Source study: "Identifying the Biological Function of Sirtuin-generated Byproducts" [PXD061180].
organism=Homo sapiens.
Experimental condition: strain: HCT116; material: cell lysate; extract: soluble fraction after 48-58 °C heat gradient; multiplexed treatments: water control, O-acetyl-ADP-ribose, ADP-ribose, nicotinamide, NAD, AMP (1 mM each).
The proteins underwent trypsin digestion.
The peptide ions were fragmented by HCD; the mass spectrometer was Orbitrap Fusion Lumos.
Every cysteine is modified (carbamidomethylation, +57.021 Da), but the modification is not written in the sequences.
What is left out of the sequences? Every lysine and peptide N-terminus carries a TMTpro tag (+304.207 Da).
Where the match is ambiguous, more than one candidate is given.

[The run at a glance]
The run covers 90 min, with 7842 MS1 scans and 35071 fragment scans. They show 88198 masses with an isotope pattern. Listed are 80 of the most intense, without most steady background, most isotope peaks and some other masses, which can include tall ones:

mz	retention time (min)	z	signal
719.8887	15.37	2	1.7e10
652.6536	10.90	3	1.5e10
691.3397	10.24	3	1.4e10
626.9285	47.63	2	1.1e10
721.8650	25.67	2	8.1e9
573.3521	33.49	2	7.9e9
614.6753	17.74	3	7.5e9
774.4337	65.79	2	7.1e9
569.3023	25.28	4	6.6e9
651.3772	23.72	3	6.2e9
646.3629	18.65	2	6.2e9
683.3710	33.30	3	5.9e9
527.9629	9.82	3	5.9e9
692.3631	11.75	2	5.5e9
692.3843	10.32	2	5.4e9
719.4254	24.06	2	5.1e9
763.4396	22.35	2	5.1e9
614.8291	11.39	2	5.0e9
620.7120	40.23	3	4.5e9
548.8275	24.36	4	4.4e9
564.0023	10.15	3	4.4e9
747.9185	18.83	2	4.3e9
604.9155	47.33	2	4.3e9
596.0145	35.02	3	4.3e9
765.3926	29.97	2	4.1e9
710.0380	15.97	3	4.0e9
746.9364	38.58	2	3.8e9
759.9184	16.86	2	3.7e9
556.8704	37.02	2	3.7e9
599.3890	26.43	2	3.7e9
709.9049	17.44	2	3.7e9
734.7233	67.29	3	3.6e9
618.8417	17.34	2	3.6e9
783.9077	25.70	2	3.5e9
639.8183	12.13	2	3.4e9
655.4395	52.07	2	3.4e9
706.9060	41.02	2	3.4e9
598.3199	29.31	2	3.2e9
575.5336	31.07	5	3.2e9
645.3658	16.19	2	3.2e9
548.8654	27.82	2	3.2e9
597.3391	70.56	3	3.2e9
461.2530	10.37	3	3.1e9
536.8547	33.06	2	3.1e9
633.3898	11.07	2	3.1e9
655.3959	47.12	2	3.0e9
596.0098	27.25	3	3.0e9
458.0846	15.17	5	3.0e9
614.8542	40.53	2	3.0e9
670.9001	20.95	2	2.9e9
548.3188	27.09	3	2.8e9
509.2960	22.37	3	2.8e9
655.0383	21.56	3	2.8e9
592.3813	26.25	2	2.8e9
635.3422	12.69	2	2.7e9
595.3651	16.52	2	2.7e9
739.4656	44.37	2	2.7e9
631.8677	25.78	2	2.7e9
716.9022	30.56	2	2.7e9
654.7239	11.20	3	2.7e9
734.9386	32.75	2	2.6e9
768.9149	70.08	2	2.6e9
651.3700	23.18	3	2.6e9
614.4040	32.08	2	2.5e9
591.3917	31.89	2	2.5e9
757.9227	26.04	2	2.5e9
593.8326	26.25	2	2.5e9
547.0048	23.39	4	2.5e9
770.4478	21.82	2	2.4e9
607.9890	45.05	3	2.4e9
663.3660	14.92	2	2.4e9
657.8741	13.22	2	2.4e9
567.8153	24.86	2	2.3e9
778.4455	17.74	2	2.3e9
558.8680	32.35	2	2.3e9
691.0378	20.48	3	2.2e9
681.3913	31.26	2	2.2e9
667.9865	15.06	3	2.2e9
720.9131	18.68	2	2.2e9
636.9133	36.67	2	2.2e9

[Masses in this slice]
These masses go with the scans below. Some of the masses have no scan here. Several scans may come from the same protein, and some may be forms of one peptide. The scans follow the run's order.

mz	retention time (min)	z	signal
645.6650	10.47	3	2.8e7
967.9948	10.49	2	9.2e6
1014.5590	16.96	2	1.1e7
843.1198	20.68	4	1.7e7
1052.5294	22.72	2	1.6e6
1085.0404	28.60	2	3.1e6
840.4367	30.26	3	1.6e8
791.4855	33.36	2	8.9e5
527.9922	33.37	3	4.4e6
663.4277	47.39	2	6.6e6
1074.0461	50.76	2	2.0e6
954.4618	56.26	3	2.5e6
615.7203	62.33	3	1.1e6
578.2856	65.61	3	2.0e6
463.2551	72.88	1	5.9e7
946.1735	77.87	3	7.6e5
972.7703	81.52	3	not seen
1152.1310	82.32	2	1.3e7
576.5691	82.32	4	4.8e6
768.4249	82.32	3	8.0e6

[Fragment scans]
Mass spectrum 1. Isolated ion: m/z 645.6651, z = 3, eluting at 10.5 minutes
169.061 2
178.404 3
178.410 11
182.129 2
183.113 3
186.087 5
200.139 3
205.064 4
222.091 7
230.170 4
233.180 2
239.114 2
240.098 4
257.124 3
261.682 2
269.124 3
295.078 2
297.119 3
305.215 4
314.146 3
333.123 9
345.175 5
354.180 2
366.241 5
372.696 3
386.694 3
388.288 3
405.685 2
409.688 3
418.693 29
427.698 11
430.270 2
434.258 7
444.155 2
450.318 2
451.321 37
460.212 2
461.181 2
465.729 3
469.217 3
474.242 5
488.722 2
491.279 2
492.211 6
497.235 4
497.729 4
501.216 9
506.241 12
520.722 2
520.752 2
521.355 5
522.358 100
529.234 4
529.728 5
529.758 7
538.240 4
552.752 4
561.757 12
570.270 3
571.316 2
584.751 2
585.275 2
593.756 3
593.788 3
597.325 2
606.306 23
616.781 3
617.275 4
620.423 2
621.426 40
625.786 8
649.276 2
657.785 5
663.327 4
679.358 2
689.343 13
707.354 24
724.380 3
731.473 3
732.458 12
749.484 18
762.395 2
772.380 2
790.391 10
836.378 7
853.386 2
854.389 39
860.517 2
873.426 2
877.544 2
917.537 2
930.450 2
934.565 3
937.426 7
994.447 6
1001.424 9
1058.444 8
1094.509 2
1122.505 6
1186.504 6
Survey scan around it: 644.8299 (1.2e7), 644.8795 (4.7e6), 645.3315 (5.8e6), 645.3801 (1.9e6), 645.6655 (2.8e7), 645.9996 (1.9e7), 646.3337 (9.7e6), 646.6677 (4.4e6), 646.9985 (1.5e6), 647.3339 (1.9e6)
Best hit: EGDTM(ox)M(ox)GQQVAK
How sure: almost certain
Protein: Prostaglandin reductase 1 (PTGR1, Q14914)
Explained peaks: 186.087 (int. GQ), 205.064 (int. M(ox)G), 257.124 (int. QQ), 261.682 (y2^2+), 295.078 (int. M(ox)M(ox)), 305.215 (cleaved tag), 314.146 (int. GQQ), 333.123 (int. M(ox)GQ), 434.258 (b1), 451.321 (y1), 461.181 (int. M(ox)GQQ), 491.279 (b2), 522.358 (y2), 606.306 (b3), 621.426 (y3), 679.358 (a4), 689.343 (b4-18), 707.354 (b4), 731.473 (y4-18), 732.458 (y4-17), 749.484 (y4), 790.391 (b5-64), 836.378 (b5-18), 854.389 (b5), 860.517 (y5-17), 877.544 (y5), 917.537 (y6-17), 934.565 (y6), 937.426 (b6-64), 994.447 (b7-64), 1001.424 (b6), 1058.444 (b7), 1122.505 (b8-64), 1186.504 (b8)

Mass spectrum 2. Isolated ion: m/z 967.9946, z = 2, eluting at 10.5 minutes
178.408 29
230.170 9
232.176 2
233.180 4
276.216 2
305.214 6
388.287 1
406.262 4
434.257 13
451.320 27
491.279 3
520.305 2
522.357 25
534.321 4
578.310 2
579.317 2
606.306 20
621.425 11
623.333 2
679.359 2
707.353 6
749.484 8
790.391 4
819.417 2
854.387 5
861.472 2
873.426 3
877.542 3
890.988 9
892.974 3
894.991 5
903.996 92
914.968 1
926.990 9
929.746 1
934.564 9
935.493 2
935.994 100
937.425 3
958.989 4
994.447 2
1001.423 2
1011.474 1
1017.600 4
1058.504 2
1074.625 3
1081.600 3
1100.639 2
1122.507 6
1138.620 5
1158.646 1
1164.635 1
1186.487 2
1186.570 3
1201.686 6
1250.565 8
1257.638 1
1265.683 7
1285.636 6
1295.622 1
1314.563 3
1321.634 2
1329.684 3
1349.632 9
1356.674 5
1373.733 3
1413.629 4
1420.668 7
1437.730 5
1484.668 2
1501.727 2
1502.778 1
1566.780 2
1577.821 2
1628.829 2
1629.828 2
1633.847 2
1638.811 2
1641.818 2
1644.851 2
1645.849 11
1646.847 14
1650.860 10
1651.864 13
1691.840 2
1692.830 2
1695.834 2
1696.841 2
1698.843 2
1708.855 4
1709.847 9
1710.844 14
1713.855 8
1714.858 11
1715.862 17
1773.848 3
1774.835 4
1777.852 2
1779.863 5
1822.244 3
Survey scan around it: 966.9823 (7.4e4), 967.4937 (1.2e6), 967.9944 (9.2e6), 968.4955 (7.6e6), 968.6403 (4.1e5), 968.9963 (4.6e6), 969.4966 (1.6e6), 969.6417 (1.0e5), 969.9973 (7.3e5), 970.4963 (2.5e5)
The same neutral mass as scan 1, in a different charge state and at about the same time. Recurring here: that scan's b5, b6, y1, y2, y3, y4, y5 and y6.
Best hit: EGDTM(ox)M(ox)GQQVAK
How sure: almost certain
Protein: Prostaglandin reductase 1 (PTGR1, Q14914)
Explained peaks: 305.214 (cleaved tag), 406.262 (a1), 434.257 (b1), 451.320 (y1), 491.279 (b2), 522.357 (y2), 578.310 (a3), 606.306 (b3), 621.425 (y3), 679.359 (a4), 707.353 (b4), 749.484 (y4), 790.391 (b5-64), 854.387 (b5), 877.542 (y5), 934.564 (y6), 935.994 (parent-64^2+), 937.425 (b6-64), 958.989 (parent-18^2+), 994.447 (b7-64), 1001.423 (b6), 1017.600 (y7-64), 1081.600 (y7), 1122.507 (b8-64), 1164.635 (y8-64), 1250.565 (b9-64), 1265.683 (y9-64), 1314.563 (b9), 1329.684 (y9), 1349.632 (b10-64), 1413.629 (b10), 1420.668 (b11-64), 1437.730 (y11-64), 1484.668 (b11), 1501.727 (y11)

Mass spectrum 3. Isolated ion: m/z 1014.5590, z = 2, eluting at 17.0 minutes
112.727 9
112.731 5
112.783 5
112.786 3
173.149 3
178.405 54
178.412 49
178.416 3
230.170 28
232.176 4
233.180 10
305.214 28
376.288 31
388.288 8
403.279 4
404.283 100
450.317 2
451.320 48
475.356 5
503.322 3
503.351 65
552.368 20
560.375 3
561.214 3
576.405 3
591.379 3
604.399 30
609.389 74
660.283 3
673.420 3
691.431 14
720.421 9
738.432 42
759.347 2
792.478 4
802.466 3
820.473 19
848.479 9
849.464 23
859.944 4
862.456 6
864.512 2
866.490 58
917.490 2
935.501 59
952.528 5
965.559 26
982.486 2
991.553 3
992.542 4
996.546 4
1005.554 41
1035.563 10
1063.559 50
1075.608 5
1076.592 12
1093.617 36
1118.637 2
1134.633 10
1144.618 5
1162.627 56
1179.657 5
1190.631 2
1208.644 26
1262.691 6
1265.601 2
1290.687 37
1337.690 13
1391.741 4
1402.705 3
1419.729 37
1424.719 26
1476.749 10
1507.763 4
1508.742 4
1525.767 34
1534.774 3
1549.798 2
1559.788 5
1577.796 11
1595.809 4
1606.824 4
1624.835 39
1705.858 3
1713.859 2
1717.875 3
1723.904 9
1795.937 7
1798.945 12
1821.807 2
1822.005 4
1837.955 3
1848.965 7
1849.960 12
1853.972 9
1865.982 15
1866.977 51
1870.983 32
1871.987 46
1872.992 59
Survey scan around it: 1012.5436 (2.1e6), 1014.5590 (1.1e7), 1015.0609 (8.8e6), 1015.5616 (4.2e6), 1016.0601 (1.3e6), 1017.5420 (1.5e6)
Best hit: VVTSEDQVQEGTK
How sure: almost certain
Protein: Cytoskeleton-associated protein 2 (CKAP2, Q8WWK9)
Explained peaks: 305.214 (cleaved tag), 376.288 (a1), 404.283 (b1), 451.320 (y1), 475.356 (a2), 503.351 (b2), 552.368 (y2), 576.405 (a3), 591.379 (y3-18), 604.399 (b3), 609.389 (y3), 673.420 (b4-18), 691.431 (b4), 720.421 (y4-18), 738.432 (y4), 792.478 (a5), 802.466 (b5-18), 820.473 (b5), 848.479 (y5-18), 849.464 (y5-17), 866.490 (y5), 917.490 (b6-18), 935.501 (b6), 965.559 (y6), 1005.554 (parent-18^2+), 1035.563 (a7), 1063.559 (b7), 1075.608 (y7-18), 1076.592 (y7-17), 1093.617 (y7), 1134.633 (a8), 1144.618 (b8-18), 1162.627 (b8), 1190.631 (y8-18), 1208.644 (y8), 1262.691 (a9), 1290.687 (b9), 1337.690 (y9), 1391.741 (a10), 1402.705 (b10-17), 1419.729 (b10), 1424.719 (y10), 1476.749 (b11), 1507.763 (y11-18), 1508.742 (y11-17), 1525.767 (y11), 1549.798 (a12), 1559.788 (b12-18), 1577.796 (b12), 1606.824 (y12-18), 1624.835 (y12)

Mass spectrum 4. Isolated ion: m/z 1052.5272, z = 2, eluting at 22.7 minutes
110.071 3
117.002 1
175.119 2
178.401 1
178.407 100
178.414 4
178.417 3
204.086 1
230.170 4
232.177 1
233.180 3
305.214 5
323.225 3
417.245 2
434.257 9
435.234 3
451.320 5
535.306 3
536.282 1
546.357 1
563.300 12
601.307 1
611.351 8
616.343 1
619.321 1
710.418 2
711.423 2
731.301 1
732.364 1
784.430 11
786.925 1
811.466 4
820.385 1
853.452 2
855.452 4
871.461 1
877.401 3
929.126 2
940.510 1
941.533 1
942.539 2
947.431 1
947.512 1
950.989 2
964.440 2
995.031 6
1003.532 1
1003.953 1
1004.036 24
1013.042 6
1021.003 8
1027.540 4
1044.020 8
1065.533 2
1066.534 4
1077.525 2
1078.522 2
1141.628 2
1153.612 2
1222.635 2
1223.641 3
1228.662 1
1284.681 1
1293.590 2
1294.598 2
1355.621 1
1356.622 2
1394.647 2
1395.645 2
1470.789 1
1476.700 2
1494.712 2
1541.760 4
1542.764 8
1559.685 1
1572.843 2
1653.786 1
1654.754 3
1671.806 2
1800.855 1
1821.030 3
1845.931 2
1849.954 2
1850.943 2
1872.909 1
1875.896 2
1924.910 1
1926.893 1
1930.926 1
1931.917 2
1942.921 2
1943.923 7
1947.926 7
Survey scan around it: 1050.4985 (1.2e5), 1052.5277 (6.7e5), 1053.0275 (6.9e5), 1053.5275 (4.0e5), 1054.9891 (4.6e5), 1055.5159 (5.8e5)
Best hit: EEPCGSLSETVCK
How sure: almost certain
Protein: Male-specific lethal 1 homolog (MSL1, Q68DK7)
Explained peaks: 305.214 (cleaved tag), 434.257 (b1), 451.320 (y1), 535.306 (a2), 563.300 (b2), 611.351 (y2), 710.418 (y3), 811.466 (y4), 820.385 (b4), 877.401 (b5), 940.510 (y5), 964.440 (b6), 1027.540 (y6), 1044.020 (parent-17^2+), 1077.525 (b7), 1078.522 (b7 M+1), 1284.681 (y9), 1293.590 (b9), 1294.598 (b9 M+1), 1394.647 (b10), 1395.645 (b10 M+1), 1541.760 (y11), 1542.764 (y11 M+1), 1653.786 (y12-17)

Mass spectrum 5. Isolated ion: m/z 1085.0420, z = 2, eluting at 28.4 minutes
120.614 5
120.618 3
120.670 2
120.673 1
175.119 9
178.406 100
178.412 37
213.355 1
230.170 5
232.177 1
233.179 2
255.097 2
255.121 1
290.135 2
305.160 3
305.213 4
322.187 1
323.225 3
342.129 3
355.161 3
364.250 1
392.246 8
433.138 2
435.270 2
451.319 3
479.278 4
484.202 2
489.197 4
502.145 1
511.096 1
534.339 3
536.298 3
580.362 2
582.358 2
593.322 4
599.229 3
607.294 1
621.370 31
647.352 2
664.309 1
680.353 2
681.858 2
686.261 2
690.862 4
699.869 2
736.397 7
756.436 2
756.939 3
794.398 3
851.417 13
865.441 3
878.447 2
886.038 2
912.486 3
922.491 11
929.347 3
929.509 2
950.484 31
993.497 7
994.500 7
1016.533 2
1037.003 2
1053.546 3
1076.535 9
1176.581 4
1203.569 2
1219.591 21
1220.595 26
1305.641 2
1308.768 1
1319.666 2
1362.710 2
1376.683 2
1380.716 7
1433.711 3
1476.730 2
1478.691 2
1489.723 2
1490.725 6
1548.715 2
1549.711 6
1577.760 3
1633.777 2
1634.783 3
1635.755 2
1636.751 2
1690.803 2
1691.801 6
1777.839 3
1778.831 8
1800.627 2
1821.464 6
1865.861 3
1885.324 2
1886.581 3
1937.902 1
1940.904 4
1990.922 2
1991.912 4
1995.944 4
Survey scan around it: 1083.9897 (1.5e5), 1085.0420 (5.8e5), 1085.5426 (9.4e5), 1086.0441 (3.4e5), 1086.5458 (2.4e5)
Best hit: SSGGSGGGVPEQEDSVLFR
How sure: almost certain
Protein: Survival motor neuron protein (SMN1, Q16637)
Explained peaks: 175.119 (y1), 305.160 (y2-17), 305.213 (cleaved tag), 322.187 (y2), 355.161 (int. PEQ), 364.250 (a1), 392.246 (b1), 435.270 (y3), 479.278 (b2), 484.202 (int. PEQE), 534.339 (y4), 536.298 (b3), 593.322 (b4), 599.229 (int. PEQED), 621.370 (y5), 680.353 (b5), 686.261 (int. PEQEDS), 736.397 (y6), 794.398 (b7), 851.417 (b8), 865.441 (y7), 922.491 (a9), 950.484 (b9), 993.497 (y8), 994.500 (y8 M+1), 1076.535 (parent-17^2+), 1176.581 (b11), 1219.591 (y10), 1220.595 (y10 M+1), 1489.723 (y14), 1548.715 (b14), 1633.777 (y16), 1634.783 (y16 M+1), 1635.755 (b15), 1636.751 (b15 M+1), 1690.803 (y17), 1777.839 (y18)

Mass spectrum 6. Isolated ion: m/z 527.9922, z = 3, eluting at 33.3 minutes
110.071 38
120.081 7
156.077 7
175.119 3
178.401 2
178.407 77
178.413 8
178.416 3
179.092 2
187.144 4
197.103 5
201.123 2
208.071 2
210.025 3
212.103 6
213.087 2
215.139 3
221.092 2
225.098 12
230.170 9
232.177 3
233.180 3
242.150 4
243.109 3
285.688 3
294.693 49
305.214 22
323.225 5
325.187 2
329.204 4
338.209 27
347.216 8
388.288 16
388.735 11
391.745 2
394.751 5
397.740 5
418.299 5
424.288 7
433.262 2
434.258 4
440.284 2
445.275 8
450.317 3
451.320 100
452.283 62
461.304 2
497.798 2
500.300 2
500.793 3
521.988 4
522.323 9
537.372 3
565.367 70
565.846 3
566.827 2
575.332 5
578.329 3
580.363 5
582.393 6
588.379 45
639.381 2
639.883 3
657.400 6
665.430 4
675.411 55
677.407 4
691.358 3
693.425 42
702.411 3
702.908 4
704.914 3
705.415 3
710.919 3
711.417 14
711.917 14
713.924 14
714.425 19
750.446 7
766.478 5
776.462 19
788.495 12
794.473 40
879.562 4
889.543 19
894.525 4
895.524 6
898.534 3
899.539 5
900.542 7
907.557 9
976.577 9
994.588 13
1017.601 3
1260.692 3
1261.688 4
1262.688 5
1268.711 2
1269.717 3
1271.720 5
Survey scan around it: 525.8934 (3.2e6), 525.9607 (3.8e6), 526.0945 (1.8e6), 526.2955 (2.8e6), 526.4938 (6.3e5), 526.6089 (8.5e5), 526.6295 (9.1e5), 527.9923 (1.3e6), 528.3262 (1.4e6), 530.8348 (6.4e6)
Best hit: FIQTLSHK
How sure: almost certain
Protein: von Willebrand factor A domain-containing protein 8 (VWA8, A3KMH1)
Explained peaks: 110.071 (Imm-H), 120.081 (Imm-F), 187.144 (int. TL-28), 197.103 (int. SH-28), 201.123 (int. LS), 215.139 (int. TL), 225.098 (int. SH), 242.150 (int. IQ), 294.693 (y2^2+), 305.214 (cleaved tag), 329.204 (y3-18^2+), 338.209 (y3^2+), 394.751 (y4^2+), 424.288 (a1), 445.275 (y5^2+), 451.320 (y1), 452.283 (b1), 500.300 (y6-18^2+), 500.793 (y6-17^2+), 521.988 (parent-18^3+), 537.372 (a2), 565.367 (b2), 565.846 (y7^2+), 588.379 (y2), 657.400 (y3-18), 665.430 (a3), 675.411 (y3), 693.425 (b3), 766.478 (a4), 776.462 (b4-18), 788.495 (y4), 794.473 (b4), 879.562 (a5), 889.543 (y5), 907.557 (b5), 976.577 (b6-18), 994.588 (b6), 1017.601 (y6)

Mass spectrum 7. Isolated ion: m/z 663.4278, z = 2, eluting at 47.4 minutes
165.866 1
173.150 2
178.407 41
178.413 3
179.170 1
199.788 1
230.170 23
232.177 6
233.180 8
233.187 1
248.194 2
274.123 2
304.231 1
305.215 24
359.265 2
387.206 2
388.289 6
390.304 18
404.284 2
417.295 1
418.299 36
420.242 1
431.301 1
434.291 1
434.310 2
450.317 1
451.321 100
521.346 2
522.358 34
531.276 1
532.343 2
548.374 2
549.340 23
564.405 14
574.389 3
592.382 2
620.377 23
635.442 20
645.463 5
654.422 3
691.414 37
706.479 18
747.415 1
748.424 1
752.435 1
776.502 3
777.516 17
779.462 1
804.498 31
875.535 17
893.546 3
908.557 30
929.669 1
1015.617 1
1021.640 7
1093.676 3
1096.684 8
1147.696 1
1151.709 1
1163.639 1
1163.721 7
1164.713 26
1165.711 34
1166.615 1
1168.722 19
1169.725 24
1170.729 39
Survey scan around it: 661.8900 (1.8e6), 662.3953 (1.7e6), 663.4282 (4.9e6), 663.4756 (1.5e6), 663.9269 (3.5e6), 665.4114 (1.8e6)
Best hit: IMAAIAK
How sure: almost certain
Protein: Transportin-3 (TNPO3, Q9Y5L0)
Explained peaks: 274.123 (int. MAA), 305.215 (cleaved tag), 387.206 (int. MAAI), 390.304 (a1), 418.299 (b1), 434.291 (y1-17), 451.321 (y1), 521.346 (a2), 522.358 (y2), 549.340 (b2), 592.382 (a3), 620.377 (b3), 635.442 (y3), 654.422 (parent-18^2+), 691.414 (b4), 706.479 (y4), 776.502 (a5), 777.516 (y5), 804.498 (b5), 875.535 (b6), 908.557 (y6)

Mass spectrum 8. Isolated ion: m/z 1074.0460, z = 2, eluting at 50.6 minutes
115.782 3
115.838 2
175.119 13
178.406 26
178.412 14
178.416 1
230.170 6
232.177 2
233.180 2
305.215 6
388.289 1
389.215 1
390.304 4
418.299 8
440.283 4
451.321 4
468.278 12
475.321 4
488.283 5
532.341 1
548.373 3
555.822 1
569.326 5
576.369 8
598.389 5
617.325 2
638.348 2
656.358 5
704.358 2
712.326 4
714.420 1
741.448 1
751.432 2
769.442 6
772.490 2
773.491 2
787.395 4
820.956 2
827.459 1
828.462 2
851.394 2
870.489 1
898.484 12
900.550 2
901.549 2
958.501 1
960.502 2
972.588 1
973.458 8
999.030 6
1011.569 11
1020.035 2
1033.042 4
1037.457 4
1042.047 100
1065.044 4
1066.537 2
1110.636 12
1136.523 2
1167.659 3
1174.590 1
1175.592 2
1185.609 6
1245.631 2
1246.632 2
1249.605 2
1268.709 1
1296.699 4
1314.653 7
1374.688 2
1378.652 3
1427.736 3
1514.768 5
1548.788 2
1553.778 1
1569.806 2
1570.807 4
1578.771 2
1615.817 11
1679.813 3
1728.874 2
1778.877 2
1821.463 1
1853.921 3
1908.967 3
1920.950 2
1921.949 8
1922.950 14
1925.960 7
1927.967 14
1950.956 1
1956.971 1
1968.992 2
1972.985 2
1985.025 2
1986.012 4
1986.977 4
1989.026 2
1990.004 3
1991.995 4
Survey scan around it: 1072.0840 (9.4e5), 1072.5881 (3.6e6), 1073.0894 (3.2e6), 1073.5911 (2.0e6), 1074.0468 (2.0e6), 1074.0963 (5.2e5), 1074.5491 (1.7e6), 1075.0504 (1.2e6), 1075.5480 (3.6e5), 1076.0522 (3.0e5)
Best hit: YTSIELVGEM(ox)SEVVDR
How sure: almost certain
Protein: Transportin-3 (TNPO3, Q9Y5L0)
Explained peaks: 175.119 (y1), 305.215 (cleaved tag), 389.215 (y3), 440.283 (a1), 468.278 (b1), 488.283 (y4), 569.326 (b2), 617.325 (y5), 638.348 (b3-18), 656.358 (b3), 704.358 (y6), 741.448 (a4), 751.432 (b4-18), 769.442 (b4), 787.395 (y7-64), 851.394 (y7), 870.489 (a5), 898.484 (b5), 973.458 (y9-64), 1011.569 (b6), 1037.457 (y9), 1042.047 (parent-64^2+), 1065.044 (parent-18^2+), 1110.636 (b7), 1136.523 (y10), 1167.659 (b8), 1185.609 (y11-64), 1249.605 (y11), 1268.709 (a9), 1296.699 (b9), 1314.653 (y12-64), 1378.652 (y12), 1427.736 (y13-64), 1514.768 (y14-64), 1578.771 (y14), 1615.817 (y15-64), 1679.813 (y15), 1908.967 (b15-64), 1972.985 (b15)

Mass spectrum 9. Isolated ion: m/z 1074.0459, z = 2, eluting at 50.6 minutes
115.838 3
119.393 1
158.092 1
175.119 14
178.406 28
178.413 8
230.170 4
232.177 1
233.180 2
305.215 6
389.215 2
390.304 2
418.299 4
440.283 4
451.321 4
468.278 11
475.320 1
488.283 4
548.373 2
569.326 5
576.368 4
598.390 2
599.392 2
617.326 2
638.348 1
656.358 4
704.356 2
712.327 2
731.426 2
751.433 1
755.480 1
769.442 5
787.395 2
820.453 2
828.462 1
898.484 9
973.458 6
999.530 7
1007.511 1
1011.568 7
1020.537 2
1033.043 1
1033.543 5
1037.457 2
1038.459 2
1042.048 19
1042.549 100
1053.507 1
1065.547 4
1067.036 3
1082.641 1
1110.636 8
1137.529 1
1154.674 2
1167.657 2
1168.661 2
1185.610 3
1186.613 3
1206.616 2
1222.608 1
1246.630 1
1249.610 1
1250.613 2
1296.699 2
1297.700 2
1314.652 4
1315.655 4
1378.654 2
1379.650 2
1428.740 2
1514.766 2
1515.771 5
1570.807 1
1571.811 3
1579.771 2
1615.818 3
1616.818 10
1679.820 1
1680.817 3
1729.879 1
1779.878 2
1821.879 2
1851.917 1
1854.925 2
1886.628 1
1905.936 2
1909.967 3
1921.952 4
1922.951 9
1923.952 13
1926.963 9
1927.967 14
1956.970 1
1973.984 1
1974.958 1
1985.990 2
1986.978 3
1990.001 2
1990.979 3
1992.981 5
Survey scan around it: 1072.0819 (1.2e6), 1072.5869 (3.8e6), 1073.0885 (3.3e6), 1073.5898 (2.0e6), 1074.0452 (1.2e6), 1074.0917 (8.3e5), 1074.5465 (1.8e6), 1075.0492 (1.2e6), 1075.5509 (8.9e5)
Same precursor as scan 8 and at about the same time. Shared peaks include scan 8's y3, y4, y5, y6, y9, y11, y12 and y15.
Best hit: YTSIELVGEM(ox)SEVVDR
How sure: almost certain
Protein: Transportin-3 (TNPO3, Q9Y5L0)
Explained peaks: 158.092 (y1-17), 175.119 (y1), 305.215 (cleaved tag), 389.215 (y3), 440.283 (a1), 468.278 (b1), 488.283 (y4), 569.326 (b2), 617.326 (y5), 638.348 (b3-18), 656.358 (b3), 704.356 (y6), 751.433 (b4-18), 769.442 (b4), 787.395 (y7-64), 898.484 (b5), 973.458 (y9-64), 1011.568 (b6), 1037.457 (y9), 1038.459 (y9 M+1), 1042.048 (parent-64^2+), 1082.641 (a7), 1110.636 (b7), 1167.657 (b8), 1168.661 (b8 M+1), 1185.610 (y11-64), 1186.613 (y11-64 M+1), 1249.610 (y11), 1296.699 (b9), 1297.700 (b9 M+1), 1314.652 (y12-64), 1315.655 (y12-64 M+1), 1378.654 (y12), 1379.650 (y12 M+1), 1514.766 (y14-64), 1615.818 (y15-64), 1679.820 (y15)

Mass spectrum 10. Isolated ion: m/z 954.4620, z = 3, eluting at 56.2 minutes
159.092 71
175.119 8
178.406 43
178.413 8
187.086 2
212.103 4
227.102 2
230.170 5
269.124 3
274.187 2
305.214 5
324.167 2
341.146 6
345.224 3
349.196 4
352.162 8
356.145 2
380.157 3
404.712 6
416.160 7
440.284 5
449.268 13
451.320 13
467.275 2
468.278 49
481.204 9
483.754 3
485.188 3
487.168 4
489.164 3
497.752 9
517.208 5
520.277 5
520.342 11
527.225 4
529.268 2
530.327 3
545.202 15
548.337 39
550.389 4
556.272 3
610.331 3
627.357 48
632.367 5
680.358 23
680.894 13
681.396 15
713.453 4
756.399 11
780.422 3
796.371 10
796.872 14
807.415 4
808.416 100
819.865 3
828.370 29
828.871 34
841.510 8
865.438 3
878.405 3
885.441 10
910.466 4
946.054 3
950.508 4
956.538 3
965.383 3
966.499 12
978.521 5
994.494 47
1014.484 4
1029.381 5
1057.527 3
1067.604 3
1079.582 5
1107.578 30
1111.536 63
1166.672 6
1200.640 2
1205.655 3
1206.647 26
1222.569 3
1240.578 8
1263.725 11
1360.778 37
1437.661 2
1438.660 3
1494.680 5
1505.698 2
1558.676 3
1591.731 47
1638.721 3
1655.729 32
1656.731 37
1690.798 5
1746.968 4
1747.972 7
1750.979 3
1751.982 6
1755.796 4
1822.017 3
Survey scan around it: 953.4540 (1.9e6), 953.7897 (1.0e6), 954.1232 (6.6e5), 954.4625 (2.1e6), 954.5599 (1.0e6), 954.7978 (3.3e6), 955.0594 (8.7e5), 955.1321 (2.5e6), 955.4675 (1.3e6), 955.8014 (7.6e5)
Best hit: YPDQWIVPGGGM(ox)EPEEEPGGAAVR
How sure: almost certain
Protein: Diphosphoinositol polyphosphate phosphohydrolase 2 (NUDT4, Q9NZJ9) (or a close relative)
Explained peaks: 159.092 (Imm-W), 175.119 (y1), 212.103 (int. PGG), 227.102 (int. EP), 269.124 (int. PGGG), 274.187 (y2), 305.214 (cleaved tag), 341.146 (int. PDQ), 345.224 (y3), 356.145 (int. EPE), 416.160 (int. PGGGM(ox)), 440.284 (a1), 468.278 (b1), 485.188 (int. EPEE), 527.225 (int. PDQW), 545.202 (int. PGGGM(ox)E), 556.272 (y11^2+), 610.331 (y7-17), 627.357 (y7), 680.358 (b3), 756.399 (y8), 780.422 (a4), 796.371 (y17-64^2+), 796.872 (y17-64^2+ M+1), 808.416 (b4), 828.370 (y17^2+), 828.871 (y17^2+ M+1), 885.441 (y9), 966.499 (a5), 994.494 (b5), 1014.484 (y10), 1079.582 (a6), 1107.578 (b6), 1111.536 (y11), 1206.647 (b7), 1222.569 (y12-18), 1240.578 (y12), 1437.661 (y15-64), 1438.660 (y15-64 M+1), 1494.680 (y16-64), 1558.676 (y16), 1591.731 (y17-64), 1655.729 (y17), 1656.731 (y17 M+1), 1690.798 (y18-64)

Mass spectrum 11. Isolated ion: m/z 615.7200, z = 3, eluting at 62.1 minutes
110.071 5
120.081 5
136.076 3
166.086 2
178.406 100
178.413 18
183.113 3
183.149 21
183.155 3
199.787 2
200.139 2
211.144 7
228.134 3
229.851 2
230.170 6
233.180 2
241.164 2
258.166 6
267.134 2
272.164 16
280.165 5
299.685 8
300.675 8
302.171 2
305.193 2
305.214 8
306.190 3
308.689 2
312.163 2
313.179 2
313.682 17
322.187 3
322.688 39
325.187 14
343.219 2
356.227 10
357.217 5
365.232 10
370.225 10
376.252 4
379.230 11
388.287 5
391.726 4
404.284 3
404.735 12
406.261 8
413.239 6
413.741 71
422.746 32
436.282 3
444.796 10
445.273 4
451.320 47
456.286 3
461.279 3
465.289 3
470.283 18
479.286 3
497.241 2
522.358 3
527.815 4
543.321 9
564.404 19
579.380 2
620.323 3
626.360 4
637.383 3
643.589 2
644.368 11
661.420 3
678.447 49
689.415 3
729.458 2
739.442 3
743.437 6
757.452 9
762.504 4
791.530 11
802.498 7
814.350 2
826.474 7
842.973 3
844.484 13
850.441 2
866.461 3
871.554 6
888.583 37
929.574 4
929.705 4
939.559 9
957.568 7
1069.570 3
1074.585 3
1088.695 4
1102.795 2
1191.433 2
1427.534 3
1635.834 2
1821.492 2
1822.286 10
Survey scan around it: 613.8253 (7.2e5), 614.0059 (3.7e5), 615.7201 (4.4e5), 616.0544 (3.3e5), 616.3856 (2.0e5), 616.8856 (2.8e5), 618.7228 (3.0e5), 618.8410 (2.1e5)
Best hit: THTISLPINLK
How sure: almost certain
Protein: von Willebrand factor A domain-containing protein 8 (VWA8, A3KMH1)
Explained peaks: 110.071 (Imm-H), 183.149 (int. LP-28), 200.139 (int. IN-28), 211.144 (int. LP), 228.134 (int. IN), 272.164 (b2^2+), 302.171 (int. TIS), 305.214 (cleaved tag), 313.682 (b3-18^2+), 322.688 (b3^2+), 325.187 (int. PIN), 370.225 (b4-18^2+), 379.230 (b4^2+), 406.261 (b1), 413.741 (b5-18^2+), 422.746 (b5^2+), 436.282 (y5-17^2+), 444.796 (y5^2+), 451.320 (y1), 470.283 (b6-18^2+), 479.286 (b6^2+), 527.815 (b7^2+), 543.321 (b2), 564.404 (y2), 626.360 (b3-18), 644.368 (b3), 661.420 (y3-17), 678.447 (y3), 729.458 (a4), 739.442 (b4-18), 757.452 (b4), 791.530 (y4), 826.474 (b5-18), 844.484 (b5), 871.554 (y5-17), 888.583 (y5), 929.574 (a6), 939.559 (b6-18), 957.568 (b6), 1088.695 (y7)

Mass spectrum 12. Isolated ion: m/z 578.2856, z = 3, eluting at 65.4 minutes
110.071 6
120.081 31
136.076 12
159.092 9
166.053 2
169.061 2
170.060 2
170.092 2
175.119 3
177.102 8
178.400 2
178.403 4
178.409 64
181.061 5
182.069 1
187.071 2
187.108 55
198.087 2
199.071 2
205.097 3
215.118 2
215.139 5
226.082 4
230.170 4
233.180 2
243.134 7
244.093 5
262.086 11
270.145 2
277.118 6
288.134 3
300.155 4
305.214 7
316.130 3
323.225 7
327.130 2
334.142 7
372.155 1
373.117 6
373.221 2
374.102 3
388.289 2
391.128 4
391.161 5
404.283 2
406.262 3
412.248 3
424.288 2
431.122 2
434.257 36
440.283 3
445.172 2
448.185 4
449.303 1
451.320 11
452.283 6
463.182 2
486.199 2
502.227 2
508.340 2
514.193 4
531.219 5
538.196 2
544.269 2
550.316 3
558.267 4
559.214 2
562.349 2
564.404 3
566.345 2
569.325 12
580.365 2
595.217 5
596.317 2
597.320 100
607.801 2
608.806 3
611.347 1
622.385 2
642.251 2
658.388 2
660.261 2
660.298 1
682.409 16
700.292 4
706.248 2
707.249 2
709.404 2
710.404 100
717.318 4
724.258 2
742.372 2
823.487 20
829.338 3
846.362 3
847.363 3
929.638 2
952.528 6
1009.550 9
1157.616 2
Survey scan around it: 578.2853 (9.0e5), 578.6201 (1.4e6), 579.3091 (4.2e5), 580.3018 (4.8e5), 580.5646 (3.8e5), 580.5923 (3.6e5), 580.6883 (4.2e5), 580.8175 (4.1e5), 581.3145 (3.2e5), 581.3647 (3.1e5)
Best hit: EYIIEGFENM(ox)PA
How sure: almost certain
Protein: Prostaglandin reductase 1 (PTGR1, Q14914)
Explained peaks: 120.081 (Imm-F), 136.076 (Imm-Y), 169.061 (int. EG-18), 177.102 (int. GF-28), 187.071 (int. EG), 187.108 (y2), 205.097 (int. GF), 215.139 (int. IE-28), 226.082 (int. EN-18), 243.134 (int. IE), 244.093 (int. EN), 262.086 (int. NM(ox)), 270.145 (y3-64), 277.118 (int. FE), 300.155 (int. IEG), 305.214 (cleaved tag), 316.130 (y3-18), 334.142 (y3), 373.117 (int. ENM(ox)-18), 391.128 (int. ENM(ox)), 391.161 (int. FEN), 406.262 (a1), 434.257 (b1), 448.185 (y4), 463.182 (int. EGFE), 538.196 (int. FENM(ox)), 559.214 (y5-18), 569.325 (a2), 597.320 (b2), 660.298 (y6-64), 682.409 (a3), 710.404 (b3), 717.318 (y7-64), 823.487 (b4), 846.362 (y8-64), 952.528 (b5), 1009.550 (b6)

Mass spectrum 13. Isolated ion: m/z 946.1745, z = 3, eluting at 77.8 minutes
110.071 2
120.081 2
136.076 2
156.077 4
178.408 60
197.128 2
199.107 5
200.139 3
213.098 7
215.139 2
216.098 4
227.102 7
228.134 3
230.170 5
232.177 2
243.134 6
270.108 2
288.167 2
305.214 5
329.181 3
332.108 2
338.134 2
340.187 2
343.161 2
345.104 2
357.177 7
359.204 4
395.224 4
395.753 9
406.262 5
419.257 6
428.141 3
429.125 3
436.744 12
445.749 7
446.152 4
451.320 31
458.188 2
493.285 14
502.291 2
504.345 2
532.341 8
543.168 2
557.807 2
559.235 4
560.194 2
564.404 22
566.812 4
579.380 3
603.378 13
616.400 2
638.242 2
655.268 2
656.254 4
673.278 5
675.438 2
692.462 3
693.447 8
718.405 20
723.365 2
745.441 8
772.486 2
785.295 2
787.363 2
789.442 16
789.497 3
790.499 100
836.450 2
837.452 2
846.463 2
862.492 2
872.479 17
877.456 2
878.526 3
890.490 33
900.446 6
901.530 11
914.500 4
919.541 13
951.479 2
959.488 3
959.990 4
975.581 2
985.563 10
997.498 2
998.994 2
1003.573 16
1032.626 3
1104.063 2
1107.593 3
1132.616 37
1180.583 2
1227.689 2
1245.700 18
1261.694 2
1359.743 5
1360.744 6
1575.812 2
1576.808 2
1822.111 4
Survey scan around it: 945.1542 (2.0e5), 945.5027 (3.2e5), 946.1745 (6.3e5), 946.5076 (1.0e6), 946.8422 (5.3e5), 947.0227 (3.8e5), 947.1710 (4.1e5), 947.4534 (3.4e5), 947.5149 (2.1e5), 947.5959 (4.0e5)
Best hit: NLADATIEINTDDNLEPELK
How sure: almost certain
Protein: von Willebrand factor A domain-containing protein 8 (VWA8, A3KMH1)
Explained peaks: 197.128 (int. TI-18), 199.107 (int. EP-28), 200.139 (int. IN-28), 215.139 (int. TI), 216.098 (int. NT), 227.102 (int. EP), 228.134 (int. IN), 243.134 (int. IE), 305.214 (cleaved tag), 329.181 (int. INT), 332.108 (int. TDD), 340.187 (int. LEP), 343.161 (int. DNL), 345.104 (int. DDN), 357.177 (int. EIN), 395.753 (y4^2+), 419.257 (b1), 446.152 (int. NTDD), 451.320 (y1), 458.188 (int. DDNL), 504.345 (a2), 532.341 (b2), 564.404 (y2), 603.378 (b3), 675.438 (y3-18), 693.447 (y3), 718.405 (b4), 772.486 (y4-18), 789.442 (b5), 790.499 (y4), 862.492 (a6), 872.479 (b6-18), 890.490 (b6), 901.530 (y5-18), 919.541 (y5), 975.581 (a7), 985.563 (b7-18), 1003.573 (b7), 1032.626 (y6), 1132.616 (b8), 1227.689 (b9-18), 1245.700 (b9), 1261.694 (y8), 1359.743 (b10), 1360.744 (b10 M+1), 1575.812 (b12), 1576.808 (b12 M+1)

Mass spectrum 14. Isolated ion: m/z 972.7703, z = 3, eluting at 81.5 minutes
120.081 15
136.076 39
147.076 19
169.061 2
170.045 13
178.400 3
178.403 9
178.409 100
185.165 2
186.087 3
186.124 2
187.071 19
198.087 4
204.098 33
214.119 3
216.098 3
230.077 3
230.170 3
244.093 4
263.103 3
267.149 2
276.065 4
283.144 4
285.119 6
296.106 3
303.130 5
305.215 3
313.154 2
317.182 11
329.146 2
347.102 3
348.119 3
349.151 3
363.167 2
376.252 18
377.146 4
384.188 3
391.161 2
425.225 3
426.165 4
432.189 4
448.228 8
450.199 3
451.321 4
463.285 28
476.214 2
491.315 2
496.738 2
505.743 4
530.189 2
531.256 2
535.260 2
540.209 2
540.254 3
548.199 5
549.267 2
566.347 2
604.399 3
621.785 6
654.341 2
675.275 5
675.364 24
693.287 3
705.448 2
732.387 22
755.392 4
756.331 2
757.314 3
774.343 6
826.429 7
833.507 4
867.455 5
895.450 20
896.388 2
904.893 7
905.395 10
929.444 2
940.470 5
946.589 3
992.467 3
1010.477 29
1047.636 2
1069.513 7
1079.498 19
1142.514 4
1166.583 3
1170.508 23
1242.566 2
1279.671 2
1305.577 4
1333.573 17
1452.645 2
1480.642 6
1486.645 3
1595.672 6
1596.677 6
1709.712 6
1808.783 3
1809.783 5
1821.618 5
Best hit: ASPDGYDCYFDNVGGEFSNTVIGQ
How sure: almost certain
Protein: Prostaglandin reductase 1 (PTGR1, Q14914)
Explained peaks: 120.081 (Imm-F), 136.076 (Imm-Y), 147.076 (y1), 186.087 (y2-18), 186.124 (int. NV-28), 187.071 (y2-17), 198.087 (int. NT-18), 204.098 (y2), 214.119 (int. NV), 216.098 (int. NT), 230.077 (int. DN), 244.093 (int. GGE), 263.103 (int. FD), 276.065 (int. DC), 285.119 (int. SNT-18), 303.130 (int. SNT), 305.215 (cleaved tag), 317.182 (y3), 329.146 (int. DNV), 349.151 (int. FSN), 376.252 (b1), 377.146 (int. FDN), 391.161 (int. GGEF), 426.165 (int. YFD), 450.199 (int. FSNT), 463.285 (b2), 476.214 (int. FDNV), 540.209 (int. YFDN), 548.199 (int. PDGYD), 675.364 (b4), 732.387 (b5), 867.455 (a6), 895.450 (b6), 992.467 (b7-18), 1010.477 (b7), 1142.514 (a8), 1170.508 (b8), 1305.577 (a9), 1333.573 (b9), 1452.645 (a10), 1480.642 (b10), 1595.672 (b11), 1596.677 (b11 M+1), 1709.712 (b12), 1808.783 (b13), 1809.783 (b13 M+1)

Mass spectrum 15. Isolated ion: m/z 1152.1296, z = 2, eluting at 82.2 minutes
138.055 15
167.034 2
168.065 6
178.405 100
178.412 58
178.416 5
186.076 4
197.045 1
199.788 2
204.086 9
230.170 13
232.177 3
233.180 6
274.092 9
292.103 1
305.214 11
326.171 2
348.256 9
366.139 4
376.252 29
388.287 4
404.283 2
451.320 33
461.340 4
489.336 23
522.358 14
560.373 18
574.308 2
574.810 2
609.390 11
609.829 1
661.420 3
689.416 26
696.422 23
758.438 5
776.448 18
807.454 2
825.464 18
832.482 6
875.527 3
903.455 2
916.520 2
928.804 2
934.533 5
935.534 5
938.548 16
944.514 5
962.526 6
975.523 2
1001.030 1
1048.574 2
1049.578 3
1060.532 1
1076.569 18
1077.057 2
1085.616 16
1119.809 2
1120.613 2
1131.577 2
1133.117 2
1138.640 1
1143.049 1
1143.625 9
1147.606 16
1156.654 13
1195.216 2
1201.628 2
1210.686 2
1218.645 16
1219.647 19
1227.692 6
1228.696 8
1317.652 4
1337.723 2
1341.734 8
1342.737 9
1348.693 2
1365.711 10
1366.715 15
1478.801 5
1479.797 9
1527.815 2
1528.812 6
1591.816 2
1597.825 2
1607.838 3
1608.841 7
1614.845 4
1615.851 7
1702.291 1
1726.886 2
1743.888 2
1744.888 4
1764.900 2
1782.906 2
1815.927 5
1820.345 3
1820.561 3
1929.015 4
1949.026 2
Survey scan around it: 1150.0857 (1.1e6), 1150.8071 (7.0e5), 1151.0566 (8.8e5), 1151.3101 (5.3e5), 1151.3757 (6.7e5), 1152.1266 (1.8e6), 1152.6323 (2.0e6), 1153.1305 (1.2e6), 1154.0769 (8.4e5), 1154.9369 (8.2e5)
Best hit: ALAESWNAAFLESSAK
How sure: almost certain
Protein: GTP-binding protein Rheb (RHEB, Q15382)
Explained peaks: 305.214 (cleaved tag), 348.256 (a1), 376.252 (b1), 451.320 (y1), 461.340 (a2), 489.336 (b2), 522.358 (y2), 560.373 (b3), 609.390 (y3), 661.420 (a4), 689.416 (b4), 696.422 (y4), 758.438 (b5-18), 776.448 (b5), 807.454 (y5-18), 825.464 (y5), 934.533 (a6), 935.534 (a6 M+1), 938.548 (y6), 944.514 (b6-18), 962.526 (b6), 1048.574 (a7), 1076.569 (b7), 1085.616 (y7), 1138.640 (y8-18), 1143.625 (parent-17^2+), 1147.606 (b8), 1156.654 (y8), 1201.628 (b9-17), 1218.645 (b9), 1219.647 (b9 M+1), 1227.692 (y9), 1228.696 (y9 M+1), 1337.723 (a10), 1341.734 (y10), 1342.737 (y10 M+1), 1348.693 (b10-17), 1365.711 (b10), 1366.715 (b10 M+1), 1478.801 (b11), 1527.815 (y11), 1597.825 (y12-17), 1607.838 (b12), 1614.845 (y12), 1615.851 (y12 M+1), 1743.888 (y13), 1744.888 (y13 M+1)

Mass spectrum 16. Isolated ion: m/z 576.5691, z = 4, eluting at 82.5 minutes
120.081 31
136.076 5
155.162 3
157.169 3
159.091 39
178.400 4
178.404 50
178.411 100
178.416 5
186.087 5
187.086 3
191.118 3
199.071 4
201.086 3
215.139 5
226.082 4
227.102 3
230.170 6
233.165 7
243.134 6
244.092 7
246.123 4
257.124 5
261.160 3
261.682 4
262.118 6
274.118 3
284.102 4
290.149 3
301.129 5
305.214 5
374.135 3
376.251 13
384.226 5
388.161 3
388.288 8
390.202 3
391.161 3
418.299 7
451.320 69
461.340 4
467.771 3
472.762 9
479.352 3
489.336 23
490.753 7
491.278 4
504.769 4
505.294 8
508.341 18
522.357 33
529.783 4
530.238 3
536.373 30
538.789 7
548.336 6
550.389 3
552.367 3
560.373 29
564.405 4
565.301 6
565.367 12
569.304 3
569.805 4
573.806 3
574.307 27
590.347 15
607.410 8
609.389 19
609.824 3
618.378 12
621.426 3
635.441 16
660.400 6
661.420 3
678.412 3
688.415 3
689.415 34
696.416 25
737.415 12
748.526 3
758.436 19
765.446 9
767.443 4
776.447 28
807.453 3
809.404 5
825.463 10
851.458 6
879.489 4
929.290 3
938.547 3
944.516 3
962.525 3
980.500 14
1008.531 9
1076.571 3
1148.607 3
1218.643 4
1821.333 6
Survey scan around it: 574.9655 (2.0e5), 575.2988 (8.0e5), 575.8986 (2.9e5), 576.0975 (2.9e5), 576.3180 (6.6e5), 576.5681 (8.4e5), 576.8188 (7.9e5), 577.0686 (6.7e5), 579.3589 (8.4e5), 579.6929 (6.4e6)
Same neutral mass as scan 15, in a different charge state and at about the same time. Recurring here: scan 15's b7, b9, y1, y2, y3, y4, y5 and y6.
Best hit: ALAESWNAAFLESSAK
How sure: almost certain
Protein: GTP-binding protein Rheb (RHEB, Q15382)
Explained peaks: 120.081 (Imm-F), 159.091 (Imm-W), 257.124 (int. NAA), 261.682 (y2^2+), 290.149 (int. AAF), 305.214 (cleaved tag), 376.251 (b1), 388.161 (int. SWN), 390.202 (int. FLE), 451.320 (y1), 461.340 (a2), 489.336 (b2), 522.357 (y2), 560.373 (b3), 609.389 (y3), 661.420 (a4), 678.412 (y4-18), 689.415 (b4), 696.416 (y4), 758.436 (b5-18), 776.447 (b5), 807.453 (y5-18), 825.463 (y5), 938.547 (y6), 944.516 (b6-18), 962.525 (b6), 1076.571 (b7), 1218.643 (b9)

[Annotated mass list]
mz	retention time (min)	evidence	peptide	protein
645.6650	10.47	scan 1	EGDTM(ox)M(ox)GQQVAK	PTGR1
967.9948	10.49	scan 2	EGDTM(ox)M(ox)GQQVAK	PTGR1
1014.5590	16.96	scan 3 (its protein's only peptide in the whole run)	VVTSEDQVQEGTK	CKAP2 (rests on one peptide)
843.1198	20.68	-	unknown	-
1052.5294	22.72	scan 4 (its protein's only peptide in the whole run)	EEPCGSLSETVCK	MSL1 (rests on one peptide)
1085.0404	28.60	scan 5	SSGGSGGGVPEQEDSVLFR	SMN1
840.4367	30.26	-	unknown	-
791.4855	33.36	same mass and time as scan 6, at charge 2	FIQTLSHK	VWA8
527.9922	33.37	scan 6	FIQTLSHK	VWA8
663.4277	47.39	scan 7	IMAAIAK	TNPO3
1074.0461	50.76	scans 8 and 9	YTSIELVGEM(ox)SEVVDR	TNPO3
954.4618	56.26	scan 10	YPDQWIVPGGGM(ox)EPEEEPGGAAVR	NUDT4 (or a close relative)
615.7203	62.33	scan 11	THTISLPINLK	VWA8
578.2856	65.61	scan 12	EYIIEGFENM(ox)PA	PTGR1
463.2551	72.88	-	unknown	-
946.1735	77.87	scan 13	NLADATIEINTDDNLEPELK	VWA8
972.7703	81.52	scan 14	ASPDGYDCYFDNVGGEFSNTVIGQ	PTGR1
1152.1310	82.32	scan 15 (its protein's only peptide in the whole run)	ALAESWNAAFLESSAK	RHEB (rests on one peptide)
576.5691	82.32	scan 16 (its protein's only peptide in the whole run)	ALAESWNAAFLESSAK	RHEB (rests on one peptide)
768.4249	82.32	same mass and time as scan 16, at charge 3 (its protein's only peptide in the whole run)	ALAESWNAAFLESSAK	RHEB (rests on one peptide)

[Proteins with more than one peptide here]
- Scans 1, 2, 12 and 14: 3 peptides of Prostaglandin reductase 1 (PTGR1, Q14914). These scans cover residues 59-70, 206-229 and 300-311 of its 329 residues.
- Scans 6, 11 and 13: 3 peptides of von Willebrand factor A domain-containing protein 8 (VWA8, A3KMH1). These scans cover residues 421-428, 701-720 and 1260-1270 of its 1905 residues.
- Scans 7, 8 and 9: 2 peptides of Transportin-3 (TNPO3, Q9Y5L0). These scans cover residues 443-449 and 479-494 of its 923 residues.